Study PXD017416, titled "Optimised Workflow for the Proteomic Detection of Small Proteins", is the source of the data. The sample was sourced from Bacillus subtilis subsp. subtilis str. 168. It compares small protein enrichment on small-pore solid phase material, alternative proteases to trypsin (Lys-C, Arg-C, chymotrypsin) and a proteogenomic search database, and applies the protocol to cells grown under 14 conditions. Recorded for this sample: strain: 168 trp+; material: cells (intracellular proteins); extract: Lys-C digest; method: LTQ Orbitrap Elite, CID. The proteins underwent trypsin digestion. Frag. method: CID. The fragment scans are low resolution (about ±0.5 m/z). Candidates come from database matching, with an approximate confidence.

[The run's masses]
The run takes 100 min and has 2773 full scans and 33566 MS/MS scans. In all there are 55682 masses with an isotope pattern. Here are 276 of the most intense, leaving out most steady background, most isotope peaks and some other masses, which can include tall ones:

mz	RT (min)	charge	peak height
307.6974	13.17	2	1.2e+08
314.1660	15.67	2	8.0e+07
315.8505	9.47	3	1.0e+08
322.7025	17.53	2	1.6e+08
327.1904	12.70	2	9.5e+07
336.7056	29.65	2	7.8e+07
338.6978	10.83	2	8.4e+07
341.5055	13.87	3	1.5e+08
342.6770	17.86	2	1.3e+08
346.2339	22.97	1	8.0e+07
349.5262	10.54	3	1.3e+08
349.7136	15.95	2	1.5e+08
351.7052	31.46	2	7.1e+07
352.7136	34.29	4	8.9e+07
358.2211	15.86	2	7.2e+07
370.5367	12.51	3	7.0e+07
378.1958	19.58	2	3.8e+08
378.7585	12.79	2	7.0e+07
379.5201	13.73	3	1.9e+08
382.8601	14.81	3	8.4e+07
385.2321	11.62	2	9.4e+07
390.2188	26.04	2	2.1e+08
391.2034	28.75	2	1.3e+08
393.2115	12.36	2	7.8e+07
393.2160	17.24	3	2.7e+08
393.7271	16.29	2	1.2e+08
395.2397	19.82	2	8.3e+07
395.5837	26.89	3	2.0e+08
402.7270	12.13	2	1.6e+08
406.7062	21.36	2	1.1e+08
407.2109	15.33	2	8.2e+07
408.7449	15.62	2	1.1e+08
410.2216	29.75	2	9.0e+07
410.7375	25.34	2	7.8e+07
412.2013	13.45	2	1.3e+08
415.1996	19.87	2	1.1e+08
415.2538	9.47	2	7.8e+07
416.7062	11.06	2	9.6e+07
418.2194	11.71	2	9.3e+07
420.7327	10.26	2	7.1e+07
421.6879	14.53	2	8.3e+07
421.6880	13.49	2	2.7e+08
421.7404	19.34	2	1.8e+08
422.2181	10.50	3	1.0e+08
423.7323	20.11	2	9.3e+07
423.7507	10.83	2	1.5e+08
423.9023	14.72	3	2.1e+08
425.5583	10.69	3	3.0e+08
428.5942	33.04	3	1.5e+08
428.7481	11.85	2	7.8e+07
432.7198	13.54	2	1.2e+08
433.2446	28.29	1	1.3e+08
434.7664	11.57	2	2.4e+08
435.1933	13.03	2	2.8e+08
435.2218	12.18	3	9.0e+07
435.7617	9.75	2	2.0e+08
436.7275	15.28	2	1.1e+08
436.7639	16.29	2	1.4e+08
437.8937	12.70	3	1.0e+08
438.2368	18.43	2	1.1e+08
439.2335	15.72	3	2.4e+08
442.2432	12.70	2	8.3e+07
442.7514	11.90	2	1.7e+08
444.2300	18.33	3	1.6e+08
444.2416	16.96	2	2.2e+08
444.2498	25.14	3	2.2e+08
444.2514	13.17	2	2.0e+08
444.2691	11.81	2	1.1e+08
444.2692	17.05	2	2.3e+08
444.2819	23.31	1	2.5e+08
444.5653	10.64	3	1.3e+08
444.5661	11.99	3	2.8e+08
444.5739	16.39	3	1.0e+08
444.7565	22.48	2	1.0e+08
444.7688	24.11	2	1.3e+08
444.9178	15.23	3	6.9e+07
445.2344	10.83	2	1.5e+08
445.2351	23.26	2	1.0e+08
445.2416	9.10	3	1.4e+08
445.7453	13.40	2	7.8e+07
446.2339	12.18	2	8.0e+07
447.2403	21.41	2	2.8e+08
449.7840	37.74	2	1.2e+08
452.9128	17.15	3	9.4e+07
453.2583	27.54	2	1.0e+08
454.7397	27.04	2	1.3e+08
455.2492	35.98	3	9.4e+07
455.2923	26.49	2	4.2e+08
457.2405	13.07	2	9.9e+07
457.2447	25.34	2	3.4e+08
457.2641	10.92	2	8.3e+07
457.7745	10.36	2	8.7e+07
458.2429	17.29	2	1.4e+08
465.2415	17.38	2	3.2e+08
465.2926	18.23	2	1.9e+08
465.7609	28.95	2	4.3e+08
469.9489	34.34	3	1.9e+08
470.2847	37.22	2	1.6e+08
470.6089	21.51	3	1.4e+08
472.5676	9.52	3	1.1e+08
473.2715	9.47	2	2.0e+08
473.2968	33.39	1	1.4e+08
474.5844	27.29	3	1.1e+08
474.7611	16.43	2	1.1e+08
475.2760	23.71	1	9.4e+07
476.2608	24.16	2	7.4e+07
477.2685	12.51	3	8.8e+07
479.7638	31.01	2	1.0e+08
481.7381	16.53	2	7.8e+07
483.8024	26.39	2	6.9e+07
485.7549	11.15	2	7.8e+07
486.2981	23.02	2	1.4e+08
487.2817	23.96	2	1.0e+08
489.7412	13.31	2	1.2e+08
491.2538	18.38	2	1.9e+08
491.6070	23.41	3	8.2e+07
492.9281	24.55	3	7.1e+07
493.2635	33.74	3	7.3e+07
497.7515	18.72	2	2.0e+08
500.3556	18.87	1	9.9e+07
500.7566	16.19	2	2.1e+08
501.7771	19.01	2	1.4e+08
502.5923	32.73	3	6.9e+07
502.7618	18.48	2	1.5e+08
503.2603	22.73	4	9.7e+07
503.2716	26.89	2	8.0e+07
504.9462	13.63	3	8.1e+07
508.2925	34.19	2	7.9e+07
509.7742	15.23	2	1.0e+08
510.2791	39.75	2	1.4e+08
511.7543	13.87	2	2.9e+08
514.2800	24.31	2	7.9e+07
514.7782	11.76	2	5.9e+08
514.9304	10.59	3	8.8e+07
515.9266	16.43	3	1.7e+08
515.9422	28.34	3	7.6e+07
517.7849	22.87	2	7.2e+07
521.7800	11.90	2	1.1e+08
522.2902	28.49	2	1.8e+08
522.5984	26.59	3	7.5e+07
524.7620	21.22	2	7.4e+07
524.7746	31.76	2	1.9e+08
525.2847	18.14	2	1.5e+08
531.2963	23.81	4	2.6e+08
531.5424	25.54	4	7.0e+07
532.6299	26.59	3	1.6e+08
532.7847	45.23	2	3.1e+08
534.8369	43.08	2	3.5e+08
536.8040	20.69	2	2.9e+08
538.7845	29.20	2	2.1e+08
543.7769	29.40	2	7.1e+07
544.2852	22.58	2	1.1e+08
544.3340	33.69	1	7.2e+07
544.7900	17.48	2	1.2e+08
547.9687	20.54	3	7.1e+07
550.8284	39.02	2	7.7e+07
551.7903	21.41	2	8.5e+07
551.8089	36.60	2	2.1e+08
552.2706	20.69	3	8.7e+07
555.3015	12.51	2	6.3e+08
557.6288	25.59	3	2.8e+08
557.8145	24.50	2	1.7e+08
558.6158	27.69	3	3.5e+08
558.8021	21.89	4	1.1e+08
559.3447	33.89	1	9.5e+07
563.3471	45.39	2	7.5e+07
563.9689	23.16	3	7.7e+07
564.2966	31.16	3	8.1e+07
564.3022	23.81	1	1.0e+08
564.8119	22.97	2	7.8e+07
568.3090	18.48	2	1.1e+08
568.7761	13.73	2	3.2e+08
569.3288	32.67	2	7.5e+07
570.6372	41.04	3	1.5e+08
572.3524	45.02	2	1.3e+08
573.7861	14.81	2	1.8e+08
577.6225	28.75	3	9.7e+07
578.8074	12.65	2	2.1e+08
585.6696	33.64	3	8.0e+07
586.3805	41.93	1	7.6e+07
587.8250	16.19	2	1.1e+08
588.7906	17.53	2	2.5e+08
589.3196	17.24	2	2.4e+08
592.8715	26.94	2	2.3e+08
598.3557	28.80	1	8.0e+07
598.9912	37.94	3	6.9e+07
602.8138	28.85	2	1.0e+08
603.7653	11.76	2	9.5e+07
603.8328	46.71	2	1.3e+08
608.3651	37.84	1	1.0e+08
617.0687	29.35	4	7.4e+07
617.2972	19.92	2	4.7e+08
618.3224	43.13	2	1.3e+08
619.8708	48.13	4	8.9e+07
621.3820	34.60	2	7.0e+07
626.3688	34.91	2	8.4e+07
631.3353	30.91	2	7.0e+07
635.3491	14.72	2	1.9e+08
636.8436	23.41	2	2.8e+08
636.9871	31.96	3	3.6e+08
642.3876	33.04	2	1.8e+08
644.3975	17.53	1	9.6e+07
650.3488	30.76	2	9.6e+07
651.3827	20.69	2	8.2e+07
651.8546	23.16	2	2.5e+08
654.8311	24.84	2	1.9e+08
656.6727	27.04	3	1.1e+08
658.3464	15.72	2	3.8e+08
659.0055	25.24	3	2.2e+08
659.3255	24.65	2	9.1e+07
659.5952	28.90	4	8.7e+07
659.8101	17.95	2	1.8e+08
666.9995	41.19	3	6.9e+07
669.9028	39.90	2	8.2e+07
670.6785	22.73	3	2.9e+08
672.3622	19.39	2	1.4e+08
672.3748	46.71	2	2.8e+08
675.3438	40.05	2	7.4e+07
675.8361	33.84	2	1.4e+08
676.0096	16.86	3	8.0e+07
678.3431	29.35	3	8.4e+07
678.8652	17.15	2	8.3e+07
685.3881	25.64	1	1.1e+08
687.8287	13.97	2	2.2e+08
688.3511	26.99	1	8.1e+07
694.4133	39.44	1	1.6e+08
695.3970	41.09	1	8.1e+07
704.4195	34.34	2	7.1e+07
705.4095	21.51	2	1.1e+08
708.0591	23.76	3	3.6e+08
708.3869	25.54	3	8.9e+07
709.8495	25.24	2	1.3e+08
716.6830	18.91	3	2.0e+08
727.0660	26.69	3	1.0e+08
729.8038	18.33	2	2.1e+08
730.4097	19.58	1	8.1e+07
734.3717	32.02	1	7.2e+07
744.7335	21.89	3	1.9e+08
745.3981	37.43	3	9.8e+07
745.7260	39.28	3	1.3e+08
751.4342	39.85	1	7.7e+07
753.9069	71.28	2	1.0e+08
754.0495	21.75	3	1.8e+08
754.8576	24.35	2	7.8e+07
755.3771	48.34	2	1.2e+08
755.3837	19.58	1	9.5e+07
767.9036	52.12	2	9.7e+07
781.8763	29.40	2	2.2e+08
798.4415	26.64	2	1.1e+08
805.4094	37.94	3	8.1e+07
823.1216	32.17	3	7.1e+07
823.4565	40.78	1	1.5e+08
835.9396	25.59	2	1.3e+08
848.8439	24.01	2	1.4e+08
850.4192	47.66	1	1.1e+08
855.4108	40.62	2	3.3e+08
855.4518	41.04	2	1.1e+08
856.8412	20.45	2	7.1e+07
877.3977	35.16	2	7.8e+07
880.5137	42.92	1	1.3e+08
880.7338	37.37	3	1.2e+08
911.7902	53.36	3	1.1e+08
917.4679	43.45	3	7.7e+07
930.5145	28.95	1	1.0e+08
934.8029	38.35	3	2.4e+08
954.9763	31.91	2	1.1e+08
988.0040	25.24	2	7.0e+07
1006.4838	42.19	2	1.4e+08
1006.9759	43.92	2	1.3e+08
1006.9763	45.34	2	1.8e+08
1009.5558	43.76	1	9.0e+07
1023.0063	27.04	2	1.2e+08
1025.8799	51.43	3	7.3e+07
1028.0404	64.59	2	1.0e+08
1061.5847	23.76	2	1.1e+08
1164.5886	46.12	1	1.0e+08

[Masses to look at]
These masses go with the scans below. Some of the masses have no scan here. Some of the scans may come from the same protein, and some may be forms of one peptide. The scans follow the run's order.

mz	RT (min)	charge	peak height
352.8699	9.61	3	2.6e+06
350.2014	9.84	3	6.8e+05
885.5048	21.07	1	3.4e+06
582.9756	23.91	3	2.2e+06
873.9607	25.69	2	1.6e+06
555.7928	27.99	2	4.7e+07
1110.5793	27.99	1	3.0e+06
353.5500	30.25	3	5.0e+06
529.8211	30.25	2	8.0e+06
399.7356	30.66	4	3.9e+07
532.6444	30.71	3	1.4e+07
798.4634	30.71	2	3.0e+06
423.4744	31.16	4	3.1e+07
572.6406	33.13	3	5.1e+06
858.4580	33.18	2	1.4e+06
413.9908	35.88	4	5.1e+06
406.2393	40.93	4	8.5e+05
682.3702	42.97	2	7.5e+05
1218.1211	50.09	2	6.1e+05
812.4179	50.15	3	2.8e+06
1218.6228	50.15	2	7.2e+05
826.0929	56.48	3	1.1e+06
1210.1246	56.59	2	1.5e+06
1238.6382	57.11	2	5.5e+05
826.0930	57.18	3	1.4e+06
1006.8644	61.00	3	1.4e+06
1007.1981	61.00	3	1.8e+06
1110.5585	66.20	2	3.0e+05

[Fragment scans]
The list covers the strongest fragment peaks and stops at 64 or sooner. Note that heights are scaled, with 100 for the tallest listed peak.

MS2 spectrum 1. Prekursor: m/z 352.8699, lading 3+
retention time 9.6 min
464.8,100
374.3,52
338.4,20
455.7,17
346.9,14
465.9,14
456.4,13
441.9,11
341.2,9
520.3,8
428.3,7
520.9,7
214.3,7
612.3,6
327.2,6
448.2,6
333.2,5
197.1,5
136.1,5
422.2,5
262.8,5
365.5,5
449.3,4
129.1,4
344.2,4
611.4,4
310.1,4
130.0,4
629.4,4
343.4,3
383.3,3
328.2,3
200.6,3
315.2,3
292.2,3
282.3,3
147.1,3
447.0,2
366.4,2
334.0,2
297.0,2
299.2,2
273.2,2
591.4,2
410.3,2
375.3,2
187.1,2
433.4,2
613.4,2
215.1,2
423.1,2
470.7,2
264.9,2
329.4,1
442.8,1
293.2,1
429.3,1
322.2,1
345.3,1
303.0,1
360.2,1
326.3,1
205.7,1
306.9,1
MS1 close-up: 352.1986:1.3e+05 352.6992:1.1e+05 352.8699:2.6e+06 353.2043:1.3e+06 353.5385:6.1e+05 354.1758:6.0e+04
First choice: GRITYRYK (confident)
What each peak is: y1 at 147.1, y4 at 629.4, y4²⁺ at 315.2, y6²⁺ at 422.2, b2 at 214.3, b3 at 327.2, b4 at 428.3, b6²⁺ at 374.3, b7²⁺ at 455.7, precursor-H2O³⁺ at 346.9, immonium Y at 136.1, b4 13C at 429.3

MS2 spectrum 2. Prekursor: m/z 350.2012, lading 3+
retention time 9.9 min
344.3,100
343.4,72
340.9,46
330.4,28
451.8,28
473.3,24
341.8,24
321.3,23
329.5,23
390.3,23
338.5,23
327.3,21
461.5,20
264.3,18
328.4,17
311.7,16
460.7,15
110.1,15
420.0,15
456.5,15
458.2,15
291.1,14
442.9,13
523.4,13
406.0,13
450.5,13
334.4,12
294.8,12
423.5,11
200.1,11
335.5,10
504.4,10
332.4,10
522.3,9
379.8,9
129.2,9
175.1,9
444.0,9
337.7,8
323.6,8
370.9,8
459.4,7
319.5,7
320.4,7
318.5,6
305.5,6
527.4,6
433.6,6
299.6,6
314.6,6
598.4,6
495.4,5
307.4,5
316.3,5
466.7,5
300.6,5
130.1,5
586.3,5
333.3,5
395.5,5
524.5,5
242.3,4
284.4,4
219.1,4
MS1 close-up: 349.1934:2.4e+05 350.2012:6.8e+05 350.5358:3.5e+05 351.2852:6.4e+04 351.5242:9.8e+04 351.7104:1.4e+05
First choice: HTVLAHVSGK (confident)
What each peak is: y3 at 291.1, y4 at 390.3, y5 at 527.4, y5²⁺ at 264.3, y6 at 598.4, y8²⁺ at 406.0, y9²⁺ at 456.5, b5 at 522.3, b6²⁺ at 330.4, b7²⁺ at 379.8, b8²⁺ at 423.5, b9²⁺ at 451.8, y1-H2O at 129.2, precursor-H2O³⁺ at 344.3, immonium H at 110.1

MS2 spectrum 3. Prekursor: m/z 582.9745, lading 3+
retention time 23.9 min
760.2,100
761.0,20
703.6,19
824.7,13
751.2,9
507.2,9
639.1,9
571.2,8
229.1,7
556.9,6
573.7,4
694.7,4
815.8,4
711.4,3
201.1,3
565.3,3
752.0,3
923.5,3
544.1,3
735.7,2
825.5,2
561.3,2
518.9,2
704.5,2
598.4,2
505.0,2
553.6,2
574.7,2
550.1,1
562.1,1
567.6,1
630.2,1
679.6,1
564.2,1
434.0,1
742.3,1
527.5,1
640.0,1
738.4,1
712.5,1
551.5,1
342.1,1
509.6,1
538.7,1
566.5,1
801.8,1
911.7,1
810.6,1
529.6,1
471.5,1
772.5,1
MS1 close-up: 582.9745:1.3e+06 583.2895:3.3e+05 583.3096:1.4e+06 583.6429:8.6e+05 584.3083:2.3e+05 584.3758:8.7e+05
First choice: VELENGH[+57.0215]TVLAHVSGK (leaning)
What each peak is: y7 at 711.4, y12²⁺ at 639.1, y13²⁺ at 703.6, y14²⁺ at 760.2, y14³⁺ at 507.2, y15²⁺ at 824.7, b2 at 229.1, b9²⁺ at 518.9, y14-H2O²⁺ at 751.2, a2 at 201.1, y7 13C at 712.5

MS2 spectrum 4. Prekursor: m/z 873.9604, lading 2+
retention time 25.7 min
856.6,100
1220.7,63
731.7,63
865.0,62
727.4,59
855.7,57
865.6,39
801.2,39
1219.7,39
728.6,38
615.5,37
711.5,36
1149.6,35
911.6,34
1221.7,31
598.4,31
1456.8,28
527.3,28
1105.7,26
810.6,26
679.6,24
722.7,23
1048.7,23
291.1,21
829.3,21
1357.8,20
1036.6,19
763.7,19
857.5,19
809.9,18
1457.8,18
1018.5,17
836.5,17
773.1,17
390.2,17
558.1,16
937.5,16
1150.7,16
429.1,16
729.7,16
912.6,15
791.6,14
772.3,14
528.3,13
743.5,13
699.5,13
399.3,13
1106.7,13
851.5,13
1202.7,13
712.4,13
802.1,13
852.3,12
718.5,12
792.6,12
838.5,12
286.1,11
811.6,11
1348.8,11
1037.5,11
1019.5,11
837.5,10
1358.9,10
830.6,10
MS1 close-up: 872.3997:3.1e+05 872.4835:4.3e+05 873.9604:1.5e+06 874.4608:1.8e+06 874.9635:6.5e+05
Against scan 2, this peptide measures about 698.32 Da heavier. Recurring here: that scan's y3, y4, y5 and y6. Shifted by that mass, divided by the ion's charge: scan 2's b5 to 1220.7 (b11 here), b6²⁺ to 679.6 (b12²⁺ here), b9²⁺ to 801.2 (b15²⁺ here).
First choice: [+57.0215]-VELENGHTVLAHVSGK (leaning); else VE[+57.0215]LENGHTVLAHVSGK (doubtful)
The doubt is over which residue is modified.
What each peak is, taking the likeliest candidate: y3 at 291.1, y4 at 390.2, y5 at 527.3, y6 at 598.4, y7 at 711.5, y8 at 810.6, y9 at 911.6, y10 at 1048.7, y11 at 1105.7, y12 at 1219.7, y13 at 1348.8, y14²⁺ at 731.7, b2 at 286.1, b3 at 399.3, b4 at 528.3, b7 at 836.5, b8 at 937.5, b9 at 1036.6, b10 at 1149.6, b11 at 1220.7, b12 at 1357.8, b12²⁺ at 679.6, b13 at 1456.8, b15²⁺ at 801.2, b9-H2O at 1018.5, y12-NH3 or b11-H2O at 1202.7, precursor-H2O²⁺ at 865.0, y7 13C at 712.4, y8 13C at 811.6, b7 13C at 837.5, y9 13C at 912.6, b9 13C at 1037.5, y11 13C at 1106.7, b10 13C at 1150.7, b11 13C at 1221.7, b12 13C at 1358.9, b13 13C at 1457.8

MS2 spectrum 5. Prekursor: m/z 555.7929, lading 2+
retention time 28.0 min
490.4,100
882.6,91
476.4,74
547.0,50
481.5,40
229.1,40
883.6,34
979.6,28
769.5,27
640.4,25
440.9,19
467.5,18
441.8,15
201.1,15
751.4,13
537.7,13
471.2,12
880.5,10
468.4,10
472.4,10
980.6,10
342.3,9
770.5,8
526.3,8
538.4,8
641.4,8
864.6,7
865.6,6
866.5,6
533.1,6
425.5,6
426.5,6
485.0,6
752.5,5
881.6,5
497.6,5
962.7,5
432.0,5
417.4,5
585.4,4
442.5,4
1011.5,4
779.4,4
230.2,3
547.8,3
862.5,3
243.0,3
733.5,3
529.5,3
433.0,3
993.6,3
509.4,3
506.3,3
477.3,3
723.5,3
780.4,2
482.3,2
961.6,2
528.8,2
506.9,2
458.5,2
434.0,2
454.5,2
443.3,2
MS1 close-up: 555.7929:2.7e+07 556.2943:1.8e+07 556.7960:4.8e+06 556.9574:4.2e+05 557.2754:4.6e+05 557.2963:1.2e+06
First choice: VELENGHTVL (confident)
What each peak is: y5 at 526.3, y6 at 640.4, y7 at 769.5, y8 at 882.6, y9 at 1011.5, y9²⁺ at 506.3, b2 at 229.1, b3 at 342.3, b4 at 471.2, b5 at 585.4, b7 at 779.4, b8 at 880.5, b8²⁺ at 440.9, b9 at 979.6, b9²⁺ at 490.4, y8-H2O at 864.6, y9-H2O at 993.6, b8-H2O at 862.5, b9-H2O at 961.6, a2 at 201.1, y7-H2O or a7 at 751.4, precursor-H2O²⁺ at 547.0, y6 13C at 641.4, y7 13C at 770.5, b8 13C at 881.6, y8 13C at 883.6, b9 13C at 980.6

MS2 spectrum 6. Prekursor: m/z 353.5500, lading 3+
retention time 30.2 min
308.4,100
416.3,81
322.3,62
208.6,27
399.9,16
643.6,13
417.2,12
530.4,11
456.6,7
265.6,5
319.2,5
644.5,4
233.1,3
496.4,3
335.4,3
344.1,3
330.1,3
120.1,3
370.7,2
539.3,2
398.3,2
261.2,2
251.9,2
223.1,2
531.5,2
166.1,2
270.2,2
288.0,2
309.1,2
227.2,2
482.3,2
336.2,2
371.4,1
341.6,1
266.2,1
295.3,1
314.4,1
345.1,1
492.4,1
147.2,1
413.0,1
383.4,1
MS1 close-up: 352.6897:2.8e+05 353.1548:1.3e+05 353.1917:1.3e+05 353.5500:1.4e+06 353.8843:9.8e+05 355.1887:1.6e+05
First choice: FIRILPGDK (confident)
What each peak is: y3 at 319.2, y4 at 416.3, y4²⁺ at 208.6, y7²⁺ at 399.9, b2 at 261.2, b4 at 530.4, b5 at 643.6, b6²⁺ at 370.7, y4-H2O at 398.3, b4 13C at 531.5, b5 13C at 644.5

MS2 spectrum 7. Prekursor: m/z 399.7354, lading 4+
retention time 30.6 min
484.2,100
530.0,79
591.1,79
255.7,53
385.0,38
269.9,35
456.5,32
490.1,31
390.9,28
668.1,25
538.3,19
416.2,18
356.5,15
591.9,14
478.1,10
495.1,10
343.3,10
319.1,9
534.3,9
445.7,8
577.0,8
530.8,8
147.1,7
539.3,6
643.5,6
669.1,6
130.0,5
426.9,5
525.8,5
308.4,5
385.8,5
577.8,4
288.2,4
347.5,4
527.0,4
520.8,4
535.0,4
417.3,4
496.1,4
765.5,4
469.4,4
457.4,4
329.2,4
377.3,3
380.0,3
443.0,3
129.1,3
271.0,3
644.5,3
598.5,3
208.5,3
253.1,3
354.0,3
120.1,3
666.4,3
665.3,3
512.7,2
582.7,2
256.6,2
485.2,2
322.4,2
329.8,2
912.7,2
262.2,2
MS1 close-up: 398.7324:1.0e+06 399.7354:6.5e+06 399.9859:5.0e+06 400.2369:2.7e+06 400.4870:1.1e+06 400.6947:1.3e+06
First choice: IRMHFIRILPGDK (confident)
What each peak is: y1 at 147.1, y2 at 262.2, y3 at 319.1, y4 at 416.2, y8²⁺ at 456.5, y9²⁺ at 530.0, y10²⁺ at 598.5, y12³⁺ at 495.1, b4 at 538.3, b4²⁺ at 269.9, b5²⁺ at 343.3, b7²⁺ at 478.1, b8²⁺ at 534.3, b8³⁺ at 356.5, b9²⁺ at 591.1, b11²⁺ at 668.1, b11³⁺ at 445.7, b12³⁺ at 484.2, y1-H2O at 129.1, b2-NH3 at 253.1, b6-H2O²⁺ or y7-H2O²⁺ at 390.9, immonium F at 120.1, y4 13C at 417.3, b4 13C at 539.3

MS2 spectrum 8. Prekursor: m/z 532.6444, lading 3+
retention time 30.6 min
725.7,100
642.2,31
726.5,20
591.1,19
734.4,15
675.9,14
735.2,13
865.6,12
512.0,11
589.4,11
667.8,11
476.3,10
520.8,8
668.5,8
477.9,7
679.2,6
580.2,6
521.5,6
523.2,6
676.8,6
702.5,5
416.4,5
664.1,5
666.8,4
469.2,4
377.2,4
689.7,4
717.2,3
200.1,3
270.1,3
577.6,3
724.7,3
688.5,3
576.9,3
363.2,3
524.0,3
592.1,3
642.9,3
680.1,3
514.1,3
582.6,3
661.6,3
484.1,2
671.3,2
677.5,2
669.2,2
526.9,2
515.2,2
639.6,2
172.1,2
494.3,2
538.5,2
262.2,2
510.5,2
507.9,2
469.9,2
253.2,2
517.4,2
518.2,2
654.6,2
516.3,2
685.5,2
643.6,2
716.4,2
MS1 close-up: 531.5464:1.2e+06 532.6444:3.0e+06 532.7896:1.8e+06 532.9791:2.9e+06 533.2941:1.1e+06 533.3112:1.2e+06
The same neutral mass as scan 7, in a different charge state and at about the same time. Recurring here: that scan's b9²⁺, b11²⁺ and y4.
First choice: IRMHFIRILPGDK (confident)
What each peak is: y4 at 416.4, y6 at 642.2, y11²⁺ at 664.1, b9²⁺ at 591.1, b11²⁺ at 667.8, b12²⁺ at 725.7, y10-H2O²⁺ at 589.4

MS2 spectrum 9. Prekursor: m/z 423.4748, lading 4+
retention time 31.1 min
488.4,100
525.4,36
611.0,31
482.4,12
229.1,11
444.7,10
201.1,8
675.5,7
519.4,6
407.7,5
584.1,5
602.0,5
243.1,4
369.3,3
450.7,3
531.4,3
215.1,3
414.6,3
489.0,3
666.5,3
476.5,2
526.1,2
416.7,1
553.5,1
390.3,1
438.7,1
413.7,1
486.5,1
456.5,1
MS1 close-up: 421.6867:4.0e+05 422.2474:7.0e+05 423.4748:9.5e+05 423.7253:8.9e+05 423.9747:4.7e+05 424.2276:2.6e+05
First choice: VELEN[+0.9840]GHTVLAHVSGK (leaning)
What each peak is: y12²⁺ at 611.0, y13²⁺ at 675.5, y14³⁺ at 488.4, b2 at 229.1, y13-H2O³⁺ at 444.7, a2 at 201.1

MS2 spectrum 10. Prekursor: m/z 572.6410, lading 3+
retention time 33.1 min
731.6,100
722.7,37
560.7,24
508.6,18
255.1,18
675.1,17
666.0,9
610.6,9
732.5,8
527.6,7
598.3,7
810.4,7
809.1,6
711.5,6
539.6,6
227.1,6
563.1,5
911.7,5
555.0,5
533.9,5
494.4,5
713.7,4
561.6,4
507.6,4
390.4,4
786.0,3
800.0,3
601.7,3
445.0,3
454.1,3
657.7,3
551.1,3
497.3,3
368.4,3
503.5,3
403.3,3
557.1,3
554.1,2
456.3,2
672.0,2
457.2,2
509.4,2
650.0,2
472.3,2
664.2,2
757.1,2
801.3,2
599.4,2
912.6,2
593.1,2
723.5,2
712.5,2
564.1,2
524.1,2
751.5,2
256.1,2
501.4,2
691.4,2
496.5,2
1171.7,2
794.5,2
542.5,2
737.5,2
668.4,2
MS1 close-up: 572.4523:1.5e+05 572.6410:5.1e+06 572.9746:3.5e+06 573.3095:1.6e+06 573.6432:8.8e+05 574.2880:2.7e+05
Compared with scan 2, the neutral mass is about 667.32 Da heavier. Shared peaks include scan 2's y4, y5 and y9²⁺. Moved by the same mass, divided by the ion's charge: scan 2's b7²⁺ to 713.7 (b13²⁺ here), b8²⁺ to 757.1 (b14²⁺ here).
First choice: [+26.0157]-VELENGHTVLAHVSGK (leaning)
What each peak is: y4 at 390.4, y5 at 527.6, y7 at 711.5, y9 at 911.7, y9²⁺ at 456.3, y12²⁺ at 610.6, y13²⁺ at 675.1, y14²⁺ at 731.6, b2 at 255.1, b3 at 368.4, b4 at 497.3, b6 at 668.4, b8²⁺ at 454.1, b9²⁺ at 503.5, b13²⁺ at 713.7, b14²⁺ at 757.1, y13-H2O²⁺ at 666.0, y14-H2O²⁺ at 722.7, y7 13C at 712.5, y9 13C at 912.6

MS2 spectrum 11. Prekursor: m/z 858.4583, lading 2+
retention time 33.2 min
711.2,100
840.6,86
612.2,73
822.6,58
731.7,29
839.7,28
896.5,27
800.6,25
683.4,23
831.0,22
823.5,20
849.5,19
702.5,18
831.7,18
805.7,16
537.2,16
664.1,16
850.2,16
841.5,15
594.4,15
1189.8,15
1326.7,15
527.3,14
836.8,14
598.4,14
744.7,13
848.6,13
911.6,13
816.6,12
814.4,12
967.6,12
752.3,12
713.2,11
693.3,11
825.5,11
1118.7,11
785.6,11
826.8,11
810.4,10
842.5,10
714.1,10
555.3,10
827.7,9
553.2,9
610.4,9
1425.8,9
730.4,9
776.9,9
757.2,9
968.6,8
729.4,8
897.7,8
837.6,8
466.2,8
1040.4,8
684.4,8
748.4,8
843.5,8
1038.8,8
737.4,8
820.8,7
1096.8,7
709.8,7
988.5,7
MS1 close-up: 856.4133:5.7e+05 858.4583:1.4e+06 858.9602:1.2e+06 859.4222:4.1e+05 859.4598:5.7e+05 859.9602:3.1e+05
Against scan 2, the neutral mass is about 667.32 Da heavier. Recurring here: that scan's y5 and y6. Shifted by that mass: that scan's b5 to 1189.8 (b11 here).
First choice: [+26.0157]-VELENGHTVLAHVSGK (leaning)
What each peak is: y5 at 527.3, y6 at 598.4, y7 at 711.2, y8 at 810.4, y9 at 911.6, y12²⁺ at 610.4, b10 at 1118.7, b11 at 1189.8, b12 at 1326.7, b13 at 1425.8, b5-NH3 at 594.4, b9-NH3 at 988.5, precursor-H2O²⁺ at 849.5

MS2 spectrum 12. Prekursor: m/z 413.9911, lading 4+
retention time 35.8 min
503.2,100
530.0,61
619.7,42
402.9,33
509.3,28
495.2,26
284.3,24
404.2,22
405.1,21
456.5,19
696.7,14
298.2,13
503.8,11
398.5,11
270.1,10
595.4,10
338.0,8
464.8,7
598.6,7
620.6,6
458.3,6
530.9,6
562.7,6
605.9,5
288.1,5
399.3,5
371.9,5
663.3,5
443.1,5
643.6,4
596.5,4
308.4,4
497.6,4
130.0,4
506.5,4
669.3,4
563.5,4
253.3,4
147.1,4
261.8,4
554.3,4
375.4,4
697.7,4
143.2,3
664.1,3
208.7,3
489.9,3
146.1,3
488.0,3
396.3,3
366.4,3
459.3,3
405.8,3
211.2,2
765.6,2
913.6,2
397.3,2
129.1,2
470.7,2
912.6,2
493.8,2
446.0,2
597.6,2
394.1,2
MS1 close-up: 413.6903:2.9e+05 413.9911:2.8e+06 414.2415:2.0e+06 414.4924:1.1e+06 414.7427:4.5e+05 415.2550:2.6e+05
First choice: no peptide assigned

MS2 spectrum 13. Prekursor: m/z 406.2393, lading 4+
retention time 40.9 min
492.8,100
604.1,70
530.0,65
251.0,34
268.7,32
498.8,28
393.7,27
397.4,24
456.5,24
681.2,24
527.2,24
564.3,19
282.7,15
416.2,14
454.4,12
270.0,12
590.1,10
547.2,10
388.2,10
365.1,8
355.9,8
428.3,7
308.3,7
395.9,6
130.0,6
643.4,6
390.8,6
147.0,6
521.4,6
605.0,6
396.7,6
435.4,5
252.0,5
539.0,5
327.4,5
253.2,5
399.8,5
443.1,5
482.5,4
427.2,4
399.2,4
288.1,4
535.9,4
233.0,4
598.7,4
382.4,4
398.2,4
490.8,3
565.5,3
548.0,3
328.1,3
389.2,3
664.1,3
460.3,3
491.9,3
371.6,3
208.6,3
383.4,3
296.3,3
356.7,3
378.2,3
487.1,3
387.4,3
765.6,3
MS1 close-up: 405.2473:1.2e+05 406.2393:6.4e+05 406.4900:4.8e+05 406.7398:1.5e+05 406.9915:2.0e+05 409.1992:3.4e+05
Compared with scan 7, this peptide measures about 26.02 Da heavier. Recurring here: that scan's y1, y4, y8²⁺ and y9²⁺. Moved by the same mass, divided by the ion's charge: scan 7's b4 to 564.3, b4²⁺ to 282.7, b9²⁺ to 604.1, b11²⁺ to 681.2, b11³⁺ to 454.4.
First choice: [+26.0157]-IRMHFIRILPGDK (leaning)
What each peak is: y1 at 147.0, y4 at 416.2, y8²⁺ at 456.5, y9²⁺ at 530.0, b2 at 296.3, b3 at 427.2, b4 at 564.3, b4²⁺ at 282.7, b9²⁺ at 604.1, b11²⁺ at 681.2, b11³⁺ at 454.4, b12³⁺ at 492.8, b8²⁺ or b4-NH3 at 547.2, b4 13C at 565.5

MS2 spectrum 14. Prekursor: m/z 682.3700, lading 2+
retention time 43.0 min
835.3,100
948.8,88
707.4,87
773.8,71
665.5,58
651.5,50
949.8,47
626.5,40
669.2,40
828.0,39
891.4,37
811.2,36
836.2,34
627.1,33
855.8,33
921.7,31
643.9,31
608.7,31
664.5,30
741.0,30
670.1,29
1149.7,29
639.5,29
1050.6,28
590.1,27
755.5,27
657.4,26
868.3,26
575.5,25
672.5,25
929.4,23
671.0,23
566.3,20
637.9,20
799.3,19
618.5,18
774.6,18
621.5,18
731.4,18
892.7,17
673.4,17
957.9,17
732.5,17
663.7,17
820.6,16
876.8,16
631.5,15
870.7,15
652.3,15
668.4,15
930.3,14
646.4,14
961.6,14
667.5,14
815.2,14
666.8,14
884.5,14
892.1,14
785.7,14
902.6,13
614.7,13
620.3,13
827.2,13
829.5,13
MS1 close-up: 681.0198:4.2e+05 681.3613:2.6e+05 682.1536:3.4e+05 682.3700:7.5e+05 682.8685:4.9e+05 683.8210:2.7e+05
First choice: TIVETLPNAMFK (leaning)
What each peak is: y6 at 707.4, y7 at 820.6, y8 at 921.7, y9 at 1050.6, y10 at 1149.7, y10²⁺ at 575.5, b6 at 657.4, b6-H2O at 639.5

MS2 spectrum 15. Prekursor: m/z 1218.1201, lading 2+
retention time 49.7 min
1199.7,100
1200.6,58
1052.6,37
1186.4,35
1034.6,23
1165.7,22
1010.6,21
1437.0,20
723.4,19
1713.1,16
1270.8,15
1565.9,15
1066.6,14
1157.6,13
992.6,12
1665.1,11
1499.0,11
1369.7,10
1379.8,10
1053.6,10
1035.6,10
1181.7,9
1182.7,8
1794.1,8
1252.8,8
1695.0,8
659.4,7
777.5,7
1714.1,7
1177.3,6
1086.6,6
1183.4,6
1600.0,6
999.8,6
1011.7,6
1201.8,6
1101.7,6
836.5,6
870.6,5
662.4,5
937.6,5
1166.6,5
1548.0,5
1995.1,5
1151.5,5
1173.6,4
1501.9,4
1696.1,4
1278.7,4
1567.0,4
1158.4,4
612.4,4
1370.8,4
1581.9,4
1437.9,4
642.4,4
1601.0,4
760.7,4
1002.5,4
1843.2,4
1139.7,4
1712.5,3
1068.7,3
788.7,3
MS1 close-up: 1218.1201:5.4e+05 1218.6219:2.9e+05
First choice: AKDDVIEVEGTIVETLPNAM[+15.9949]FK (confident)
What each peak is: y6 at 723.4, y7 at 836.5, y8 at 937.6, y9 at 1066.6, y10 at 1165.7, y11 at 1278.7, y12 at 1379.8, y13 at 1437.0, y14 at 1565.9, y15 at 1665.1, y16 at 1794.1, b6 at 642.4, b8 at 870.6, b9 at 999.8, b11 at 1157.6, b12 at 1270.8, b13 at 1369.7, b14 at 1499.0, b15 at 1600.0, b16 at 1713.1, b19 at 1995.1, y14-H2O at 1548.0, b11-H2O at 1139.7, b12-H2O at 1252.8, b15-H2O at 1581.9, b16-H2O at 1695.0, b11 13C at 1158.4, y10 13C at 1166.6, b13 13C at 1370.8, y13 13C at 1437.9, y14 13C at 1567.0, b15 13C at 1601.0, b16 13C at 1714.1

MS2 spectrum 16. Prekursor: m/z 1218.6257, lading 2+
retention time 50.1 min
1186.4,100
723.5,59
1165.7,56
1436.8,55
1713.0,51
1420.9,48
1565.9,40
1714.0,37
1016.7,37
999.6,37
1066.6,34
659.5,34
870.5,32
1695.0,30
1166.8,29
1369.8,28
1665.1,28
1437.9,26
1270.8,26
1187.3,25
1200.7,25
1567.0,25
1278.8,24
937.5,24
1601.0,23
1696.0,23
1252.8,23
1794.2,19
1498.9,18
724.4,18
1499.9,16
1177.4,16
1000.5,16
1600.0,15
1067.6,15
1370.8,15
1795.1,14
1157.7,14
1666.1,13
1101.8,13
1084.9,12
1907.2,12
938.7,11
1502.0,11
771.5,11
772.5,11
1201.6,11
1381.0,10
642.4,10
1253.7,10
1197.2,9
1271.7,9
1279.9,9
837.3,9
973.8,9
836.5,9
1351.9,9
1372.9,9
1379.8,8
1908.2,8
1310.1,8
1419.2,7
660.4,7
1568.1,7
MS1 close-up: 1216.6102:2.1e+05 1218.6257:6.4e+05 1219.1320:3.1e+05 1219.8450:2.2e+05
First choice: AKDDVIEVEGTIVETLPNAM[+15.9949]FK at M+1 (confident)
What each peak is: y6 at 723.5, y7 at 836.5, y8 at 937.5, y9 at 1066.6, y10 at 1165.7, y11 at 1278.8, y12 at 1379.8, y13 at 1436.8, y14 at 1565.9, y15 at 1665.1, y17 at 1907.2, b6 at 642.4, b7 at 771.5, b8 at 870.5, b9 at 999.6, b11 at 1157.7, b12 at 1270.8, b13 at 1369.8, b14 at 1498.9, b15 at 1600.0, b16 at 1713.0, b12-H2O at 1252.8, b13-H2O at 1351.9, b16-H2O at 1695.0, y6 13C at 724.4, b9 13C at 1000.5, y9 13C at 1067.6, y10 13C at 1166.8, b12-H2O 13C at 1253.7, b12 13C at 1271.7, y11 13C at 1279.9, b13 13C at 1370.8, y13 13C at 1437.9, b14 13C at 1499.9, y14 13C at 1567.0, y15 13C at 1666.1, b16-H2O 13C at 1696.0, b16 13C at 1714.0, y17 13C at 1908.2

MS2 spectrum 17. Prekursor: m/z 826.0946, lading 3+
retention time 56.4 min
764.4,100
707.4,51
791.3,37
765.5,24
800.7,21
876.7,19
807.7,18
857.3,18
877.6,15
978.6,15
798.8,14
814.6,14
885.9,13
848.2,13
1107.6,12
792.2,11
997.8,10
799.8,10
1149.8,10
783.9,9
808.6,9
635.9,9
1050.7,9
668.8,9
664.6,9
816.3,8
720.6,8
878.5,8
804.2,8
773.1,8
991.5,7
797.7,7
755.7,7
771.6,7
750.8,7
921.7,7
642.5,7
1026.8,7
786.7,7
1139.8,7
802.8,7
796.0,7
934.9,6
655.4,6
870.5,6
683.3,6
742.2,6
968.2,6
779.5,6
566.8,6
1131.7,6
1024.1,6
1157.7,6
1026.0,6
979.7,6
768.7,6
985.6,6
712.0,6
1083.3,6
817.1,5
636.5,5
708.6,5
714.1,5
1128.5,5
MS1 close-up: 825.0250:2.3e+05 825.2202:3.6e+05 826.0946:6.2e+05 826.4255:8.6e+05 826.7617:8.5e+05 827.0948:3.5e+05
Relative to scan 15, the neutral mass is about 41.04 Da heavier. The peaks in common include that scan's b6, b8 and b11. Moved by the same mass: that scan's y6 to 764.4, y8 to 978.6, y9 to 1107.6.
First choice: AKDDVIEVEGTIVETLPNAM[+57.0215]FK (leaning)
What each peak is: y6 at 764.4, y8 at 978.6, y9 at 1107.6, y14²⁺ at 804.2, y18²⁺ at 1024.1, b6 at 642.5, b8 at 870.5, b11 at 1157.7, b12²⁺ at 635.9, b15²⁺ at 800.7, b16²⁺ at 857.3, b16-H2O²⁺ at 848.2, y6 13C at 765.5, y8 13C at 979.7

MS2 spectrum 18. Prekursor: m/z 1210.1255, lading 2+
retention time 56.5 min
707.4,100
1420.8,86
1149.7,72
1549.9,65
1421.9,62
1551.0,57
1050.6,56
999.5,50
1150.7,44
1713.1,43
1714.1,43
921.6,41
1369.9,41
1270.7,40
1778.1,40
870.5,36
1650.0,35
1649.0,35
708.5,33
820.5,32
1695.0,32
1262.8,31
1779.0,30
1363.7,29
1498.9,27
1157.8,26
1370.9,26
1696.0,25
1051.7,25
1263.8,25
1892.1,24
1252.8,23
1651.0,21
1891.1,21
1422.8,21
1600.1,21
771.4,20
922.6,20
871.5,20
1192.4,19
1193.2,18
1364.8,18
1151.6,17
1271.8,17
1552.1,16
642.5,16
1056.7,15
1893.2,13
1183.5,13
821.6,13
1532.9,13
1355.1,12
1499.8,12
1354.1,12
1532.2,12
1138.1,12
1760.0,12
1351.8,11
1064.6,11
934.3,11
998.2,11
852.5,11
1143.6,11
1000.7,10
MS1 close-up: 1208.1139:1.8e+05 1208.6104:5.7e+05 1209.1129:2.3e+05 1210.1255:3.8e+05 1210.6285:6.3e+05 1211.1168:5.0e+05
Against scan 15, this peptide measures about 15.99 Da lighter. Shared peaks include scan 15's b8, b9, b11, b12, b13, b14, b15 and b16. Shifted by that mass: scan 15's y6 to 707.4, y7 to 820.5, y8 to 921.6, y9 to 1050.6, y10 to 1149.7.
First choice: AKDDVIEVEGTIVETLPNAMFK (confident)
What each peak is: y6 at 707.4, y7 at 820.5, y8 at 921.6, y9 at 1050.6, y10 at 1149.7, y11 at 1262.8, y12 at 1363.7, y13 at 1420.8, y14 at 1549.9, y15 at 1649.0, y16 at 1778.1, y17 at 1891.1, b6 at 642.5, b7 at 771.4, b8 at 870.5, b9 at 999.5, b10 at 1056.7, b11 at 1157.8, b12 at 1270.7, b13 at 1369.9, b14 at 1498.9, b15 at 1600.1, b16 at 1713.1, b19²⁺ at 998.2, y14-NH3 at 1532.9, y16-H2O at 1760.0, b8-H2O at 852.5, b12-H2O at 1252.8, b13-H2O at 1351.8, b16-H2O at 1695.0, y6 13C at 708.5, y7 13C at 821.6, b8 13C at 871.5, y8 13C at 922.6, b9 13C at 1000.7, y9 13C at 1051.7, y10 13C at 1150.7, y11 13C at 1263.8, b12 13C at 1271.8, y12 13C at 1364.8, b13 13C at 1370.9, y13 13C at 1421.9, b14 13C at 1499.8, y14 13C at 1551.0, y15 13C at 1650.0, b16-H2O 13C at 1696.0, b16 13C at 1714.1, y16 13C at 1779.0, y17 13C at 1892.1

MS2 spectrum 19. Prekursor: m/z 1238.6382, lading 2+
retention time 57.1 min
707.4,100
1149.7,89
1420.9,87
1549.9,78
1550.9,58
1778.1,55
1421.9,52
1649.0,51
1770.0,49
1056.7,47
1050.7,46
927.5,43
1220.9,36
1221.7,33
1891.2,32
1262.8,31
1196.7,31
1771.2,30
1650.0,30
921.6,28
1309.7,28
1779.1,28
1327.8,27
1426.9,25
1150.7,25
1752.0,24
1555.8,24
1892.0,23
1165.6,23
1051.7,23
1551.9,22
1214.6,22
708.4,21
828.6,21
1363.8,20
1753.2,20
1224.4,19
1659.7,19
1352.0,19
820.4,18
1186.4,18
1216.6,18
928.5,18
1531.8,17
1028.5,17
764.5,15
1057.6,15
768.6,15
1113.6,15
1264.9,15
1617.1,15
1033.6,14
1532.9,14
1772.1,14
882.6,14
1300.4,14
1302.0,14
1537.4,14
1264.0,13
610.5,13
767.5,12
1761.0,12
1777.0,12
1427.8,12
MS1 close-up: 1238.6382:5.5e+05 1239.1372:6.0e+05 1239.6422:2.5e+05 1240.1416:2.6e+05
First choice: [+57.0215]-AKDDVIEVEGTIVETLPNAMFK (doubtful); else AKD[+57.0215]DVIEVEGTIVETLPNAMFK (doubtful); else AKDD[+57.0215]VIEVEGTIVETLPNAMFK (doubtful); else AK[+57.0215]DDVIEVEGTIVETLPNAMFK (doubtful)
The doubt is over which residue is modified.
What each peak is, taking the likeliest candidate: y5 at 610.5, y6 at 707.4, y7 at 820.4, y8 at 921.6, y9 at 1050.7, y10 at 1149.7, y11 at 1262.8, y12 at 1363.8, y13 at 1420.9, y14 at 1549.9, y15 at 1649.0, y16 at 1778.1, y17 at 1891.2, b7 at 828.6, b8 at 927.5, b9 at 1056.7, b10 at 1113.6, b11 at 1214.6, b12 at 1327.8, b13 at 1426.9, b14 at 1555.8, b16 at 1770.0, y9-NH3 at 1033.6, y14-H2O at 1531.8, y16-NH3 at 1761.0, b11-H2O at 1196.7, b12-H2O at 1309.7, b16-H2O at 1752.0, a9 at 1028.5, y6 13C at 708.4, b8 13C at 928.5, y9 13C at 1051.7, b9 13C at 1057.6, y10 13C at 1150.7, y11 13C at 1264.0, y13 13C at 1421.9, b13 13C at 1427.8, y14-H2O 13C at 1532.9, y14 13C at 1550.9, y15 13C at 1650.0, b16-H2O 13C at 1753.2, y16 13C at 1779.1, y17 13C at 1892.0

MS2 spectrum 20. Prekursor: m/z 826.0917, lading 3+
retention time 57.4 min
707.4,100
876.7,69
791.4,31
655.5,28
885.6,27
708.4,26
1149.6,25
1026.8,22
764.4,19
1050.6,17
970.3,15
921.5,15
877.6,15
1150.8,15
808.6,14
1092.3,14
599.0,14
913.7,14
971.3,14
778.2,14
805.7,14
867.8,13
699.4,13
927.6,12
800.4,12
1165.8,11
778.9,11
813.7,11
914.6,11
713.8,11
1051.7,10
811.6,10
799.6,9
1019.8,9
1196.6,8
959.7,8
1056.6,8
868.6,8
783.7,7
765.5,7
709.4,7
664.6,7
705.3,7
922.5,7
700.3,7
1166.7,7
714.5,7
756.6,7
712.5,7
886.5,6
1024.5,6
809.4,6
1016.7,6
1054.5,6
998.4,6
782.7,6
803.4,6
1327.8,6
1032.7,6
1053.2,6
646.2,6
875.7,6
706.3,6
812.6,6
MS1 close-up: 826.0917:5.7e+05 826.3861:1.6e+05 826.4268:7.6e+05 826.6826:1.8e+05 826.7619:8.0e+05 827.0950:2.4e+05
First choice: [+57.0215]-AKDDVIEVEGTIVETLPNAMFK (doubtful); else AKD[+57.0215]DVIEVEGTIVETLPNAMFK (doubtful); else AKDD[+57.0215]VIEVEGTIVETLPNAMFK (doubtful)
The doubt is over which residue is modified.
What each peak is, taking the likeliest candidate: y6 at 707.4, y8 at 921.5, y9 at 1050.6, y10 at 1149.6, y19²⁺ at 1053.2, b6 at 699.4, b8 at 927.6, b9 at 1056.6, b12 at 1327.8, b13²⁺ at 713.8, b14²⁺ at 778.9, b16²⁺ at 885.6, b19²⁺ at 1026.8, b20²⁺ at 1092.3, y7-NH3 at 803.4, b11-H2O at 1196.6, b11-H2O²⁺ at 599.0, b12-H2O²⁺ at 655.5, b16-H2O²⁺ at 876.7, b21²⁺ or y21-H2O²⁺ at 1165.8, b6 13C at 700.3, y6 13C at 708.4, y8 13C at 922.5, y9 13C at 1051.7, y10 13C at 1150.8

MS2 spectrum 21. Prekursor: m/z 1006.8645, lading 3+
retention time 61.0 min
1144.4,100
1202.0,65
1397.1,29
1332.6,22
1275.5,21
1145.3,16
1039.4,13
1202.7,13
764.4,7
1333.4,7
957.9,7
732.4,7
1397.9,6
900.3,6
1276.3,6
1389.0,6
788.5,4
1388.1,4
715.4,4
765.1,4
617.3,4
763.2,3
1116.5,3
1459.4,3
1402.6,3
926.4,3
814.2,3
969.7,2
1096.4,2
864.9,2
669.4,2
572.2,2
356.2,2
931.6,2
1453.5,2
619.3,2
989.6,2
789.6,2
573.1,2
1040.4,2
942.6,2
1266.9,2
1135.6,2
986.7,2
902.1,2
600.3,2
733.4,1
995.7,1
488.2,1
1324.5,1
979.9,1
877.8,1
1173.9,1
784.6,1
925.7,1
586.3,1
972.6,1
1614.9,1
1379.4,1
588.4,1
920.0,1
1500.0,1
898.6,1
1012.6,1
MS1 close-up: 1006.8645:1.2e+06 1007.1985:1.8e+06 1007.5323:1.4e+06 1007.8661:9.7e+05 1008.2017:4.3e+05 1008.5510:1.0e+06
First choice: ILENFDPIYDATVVQRLQDAEAVTIGK (confident)
What each peak is: y8 at 788.5, y14²⁺ at 764.4, y15²⁺ at 814.2, y16²⁺ at 864.9, y17²⁺ at 900.3, y18²⁺ at 957.9, y19²⁺ at 1039.4, y21³⁺ at 763.2, y22²⁺ at 1202.0, y23²⁺ at 1275.5, y24²⁺ at 1332.6, y25²⁺ at 1397.1, b5 at 617.3, b6 at 732.4, b19²⁺ at 1116.5, b10-H2O at 1202.7, y11 or y21²⁺ at 1144.4, b6 13C at 733.4, y8 13C at 789.6

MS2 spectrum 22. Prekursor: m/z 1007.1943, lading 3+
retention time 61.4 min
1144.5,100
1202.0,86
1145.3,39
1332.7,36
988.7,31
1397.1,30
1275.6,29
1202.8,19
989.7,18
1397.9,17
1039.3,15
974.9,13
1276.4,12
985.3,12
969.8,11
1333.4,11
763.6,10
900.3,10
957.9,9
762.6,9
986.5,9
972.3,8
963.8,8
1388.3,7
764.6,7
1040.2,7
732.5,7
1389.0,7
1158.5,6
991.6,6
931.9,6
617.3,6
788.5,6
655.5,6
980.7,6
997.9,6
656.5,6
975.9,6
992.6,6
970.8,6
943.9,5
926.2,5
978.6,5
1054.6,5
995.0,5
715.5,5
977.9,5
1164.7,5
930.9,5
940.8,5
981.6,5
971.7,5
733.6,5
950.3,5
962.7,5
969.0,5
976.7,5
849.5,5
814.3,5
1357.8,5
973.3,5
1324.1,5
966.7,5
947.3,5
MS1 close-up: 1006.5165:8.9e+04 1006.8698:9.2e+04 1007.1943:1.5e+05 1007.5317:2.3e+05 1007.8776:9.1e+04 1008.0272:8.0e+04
Relative to scan 21, the neutral mass is about 0.99 Da heavier. Shared peaks include that scan's y17²⁺, y18²⁺, y19²⁺, y21³⁺, y22²⁺, y23²⁺, y24²⁺ and y25²⁺.
First choice: ILENFDPIYDATVVQRLQ[+0.9840]DAEAVTIGK (fairly confident)
What each peak is: y8 at 788.5, y17²⁺ at 900.3, y18²⁺ at 957.9, y19²⁺ at 1039.3, y21²⁺ at 1144.5, y21³⁺ at 763.6, y22²⁺ at 1202.0, y23²⁺ at 1275.6, y24²⁺ at 1332.7, y25²⁺ at 1397.1, y26³⁺ at 969.8, b5 at 617.3, b6 at 732.5

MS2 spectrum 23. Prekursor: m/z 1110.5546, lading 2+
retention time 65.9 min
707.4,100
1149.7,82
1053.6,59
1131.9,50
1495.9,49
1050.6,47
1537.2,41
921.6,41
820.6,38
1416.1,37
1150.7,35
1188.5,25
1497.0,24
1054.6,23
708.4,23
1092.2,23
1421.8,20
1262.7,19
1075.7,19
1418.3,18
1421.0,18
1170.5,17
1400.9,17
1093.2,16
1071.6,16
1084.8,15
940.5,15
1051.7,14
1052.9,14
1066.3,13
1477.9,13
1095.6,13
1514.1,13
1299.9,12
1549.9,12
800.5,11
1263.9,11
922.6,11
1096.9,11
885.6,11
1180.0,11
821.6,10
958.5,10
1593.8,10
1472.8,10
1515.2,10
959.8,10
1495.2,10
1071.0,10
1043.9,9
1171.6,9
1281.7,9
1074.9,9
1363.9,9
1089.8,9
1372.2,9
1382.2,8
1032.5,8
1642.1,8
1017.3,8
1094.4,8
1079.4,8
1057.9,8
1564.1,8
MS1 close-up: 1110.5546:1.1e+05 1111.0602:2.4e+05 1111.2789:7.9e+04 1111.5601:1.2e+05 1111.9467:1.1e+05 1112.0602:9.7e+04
Against scan 18, this peptide measures about 199.14 Da lighter. Recurring here: that scan's y7, y8, y9, y10, y11, y12, y13 and y14. Shifted by that mass: that scan's b9 to 800.5 (b7 here), b11 to 958.5 (b9 here), b12 to 1071.6 (b10 here), b15 to 1400.9 (b13 here).
First choice: DDVIEVEGTIVETLPNAMFK (confident)
What each peak is: y6 at 707.4, y7 at 820.6, y8 at 921.6, y9 at 1050.6, y10 at 1149.7, y11 at 1262.7, y12 at 1363.9, y13 at 1421.0, y14 at 1549.9, b7 at 800.5, b9 at 958.5, b10 at 1071.6, b13 at 1400.9, b9-H2O at 940.5, b12-H2O at 1281.7, b14-H2O at 1495.9, y6 13C at 708.4, y7 13C at 821.6, y8 13C at 922.6, y9 13C at 1051.7, y10 13C at 1150.7, y11 13C at 1263.9, y13 13C at 1421.8, b14-H2O 13C at 1497.0

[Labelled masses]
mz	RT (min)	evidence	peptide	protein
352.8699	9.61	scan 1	GRITYRYK	infA
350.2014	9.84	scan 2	HTVLAHVSGK	infA
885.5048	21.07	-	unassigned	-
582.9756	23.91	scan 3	VELENGH[+57.0215]TVLAHVSGK (uncertain)	infA, if the peptide is right
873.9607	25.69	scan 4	[+57.0215]-VELENGHTVLAHVSGK (uncertain)	infA, if the peptide is right
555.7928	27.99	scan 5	VELENGHTVL	infA
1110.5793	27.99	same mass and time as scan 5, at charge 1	VELENGHTVL	infA
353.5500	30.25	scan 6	FIRILPGDK	infA
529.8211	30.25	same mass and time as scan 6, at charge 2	FIRILPGDK	infA
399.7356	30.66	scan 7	IRMHFIRILPGDK	infA
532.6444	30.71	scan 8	IRMHFIRILPGDK	infA
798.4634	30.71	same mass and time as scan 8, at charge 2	IRMHFIRILPGDK	infA
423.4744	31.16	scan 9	VELEN[+0.9840]GHTVLAHVSGK (uncertain)	infA, if the peptide is right
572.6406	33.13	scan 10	[+26.0157]-VELENGHTVLAHVSGK (uncertain)	infA, if the peptide is right
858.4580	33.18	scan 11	[+26.0157]-VELENGHTVLAHVSGK (uncertain)	infA, if the peptide is right
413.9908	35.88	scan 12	unassigned	-
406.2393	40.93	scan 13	[+26.0157]-IRMHFIRILPGDK (uncertain)	infA, if the peptide is right
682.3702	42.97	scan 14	TIVETLPNAMFK (uncertain)	infA, if the peptide is right
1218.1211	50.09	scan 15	AKDDVIEVEGTIVETLPNAM[+15.9949]FK	infA
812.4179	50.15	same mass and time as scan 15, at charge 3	AKDDVIEVEGTIVETLPNAM[+15.9949]FK	infA
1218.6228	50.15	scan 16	AKDDVIEVEGTIVETLPNAM[+15.9949]FK at M+1	infA
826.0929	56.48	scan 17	AKDDVIEVEGTIVETLPNAM[+57.0215]FK (uncertain)	infA, if the peptide is right
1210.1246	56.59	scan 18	AKDDVIEVEGTIVETLPNAMFK	infA
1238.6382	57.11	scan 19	[+57.0215]-AKDDVIEVEGTIVETLPNAMFK (only a guess)	infA, if the peptide is right
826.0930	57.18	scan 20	[+57.0215]-AKDDVIEVEGTIVETLPNAMFK (only a guess)	infA, if the peptide is right
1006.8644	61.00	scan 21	ILENFDPIYDATVVQRLQDAEAVTIGK	gatA
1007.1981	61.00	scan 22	ILENFDPIYDATVVQRLQ[+0.9840]DAEAVTIGK	gatA
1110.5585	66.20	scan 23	DDVIEVEGTIVETLPNAMFK	infA

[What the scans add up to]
- Scans 1, 2, 5, 6, 7, 8, 15, 16, 18 and 23: 7 peptides of Translation initiation factor IF-1 (infA, P20458). These scans cover residues 2-52 and 65-72 of its 72 residues. Scans 3, 4, 9, 10, 11, 13, 14, 17, 19 and 20 may belong here too.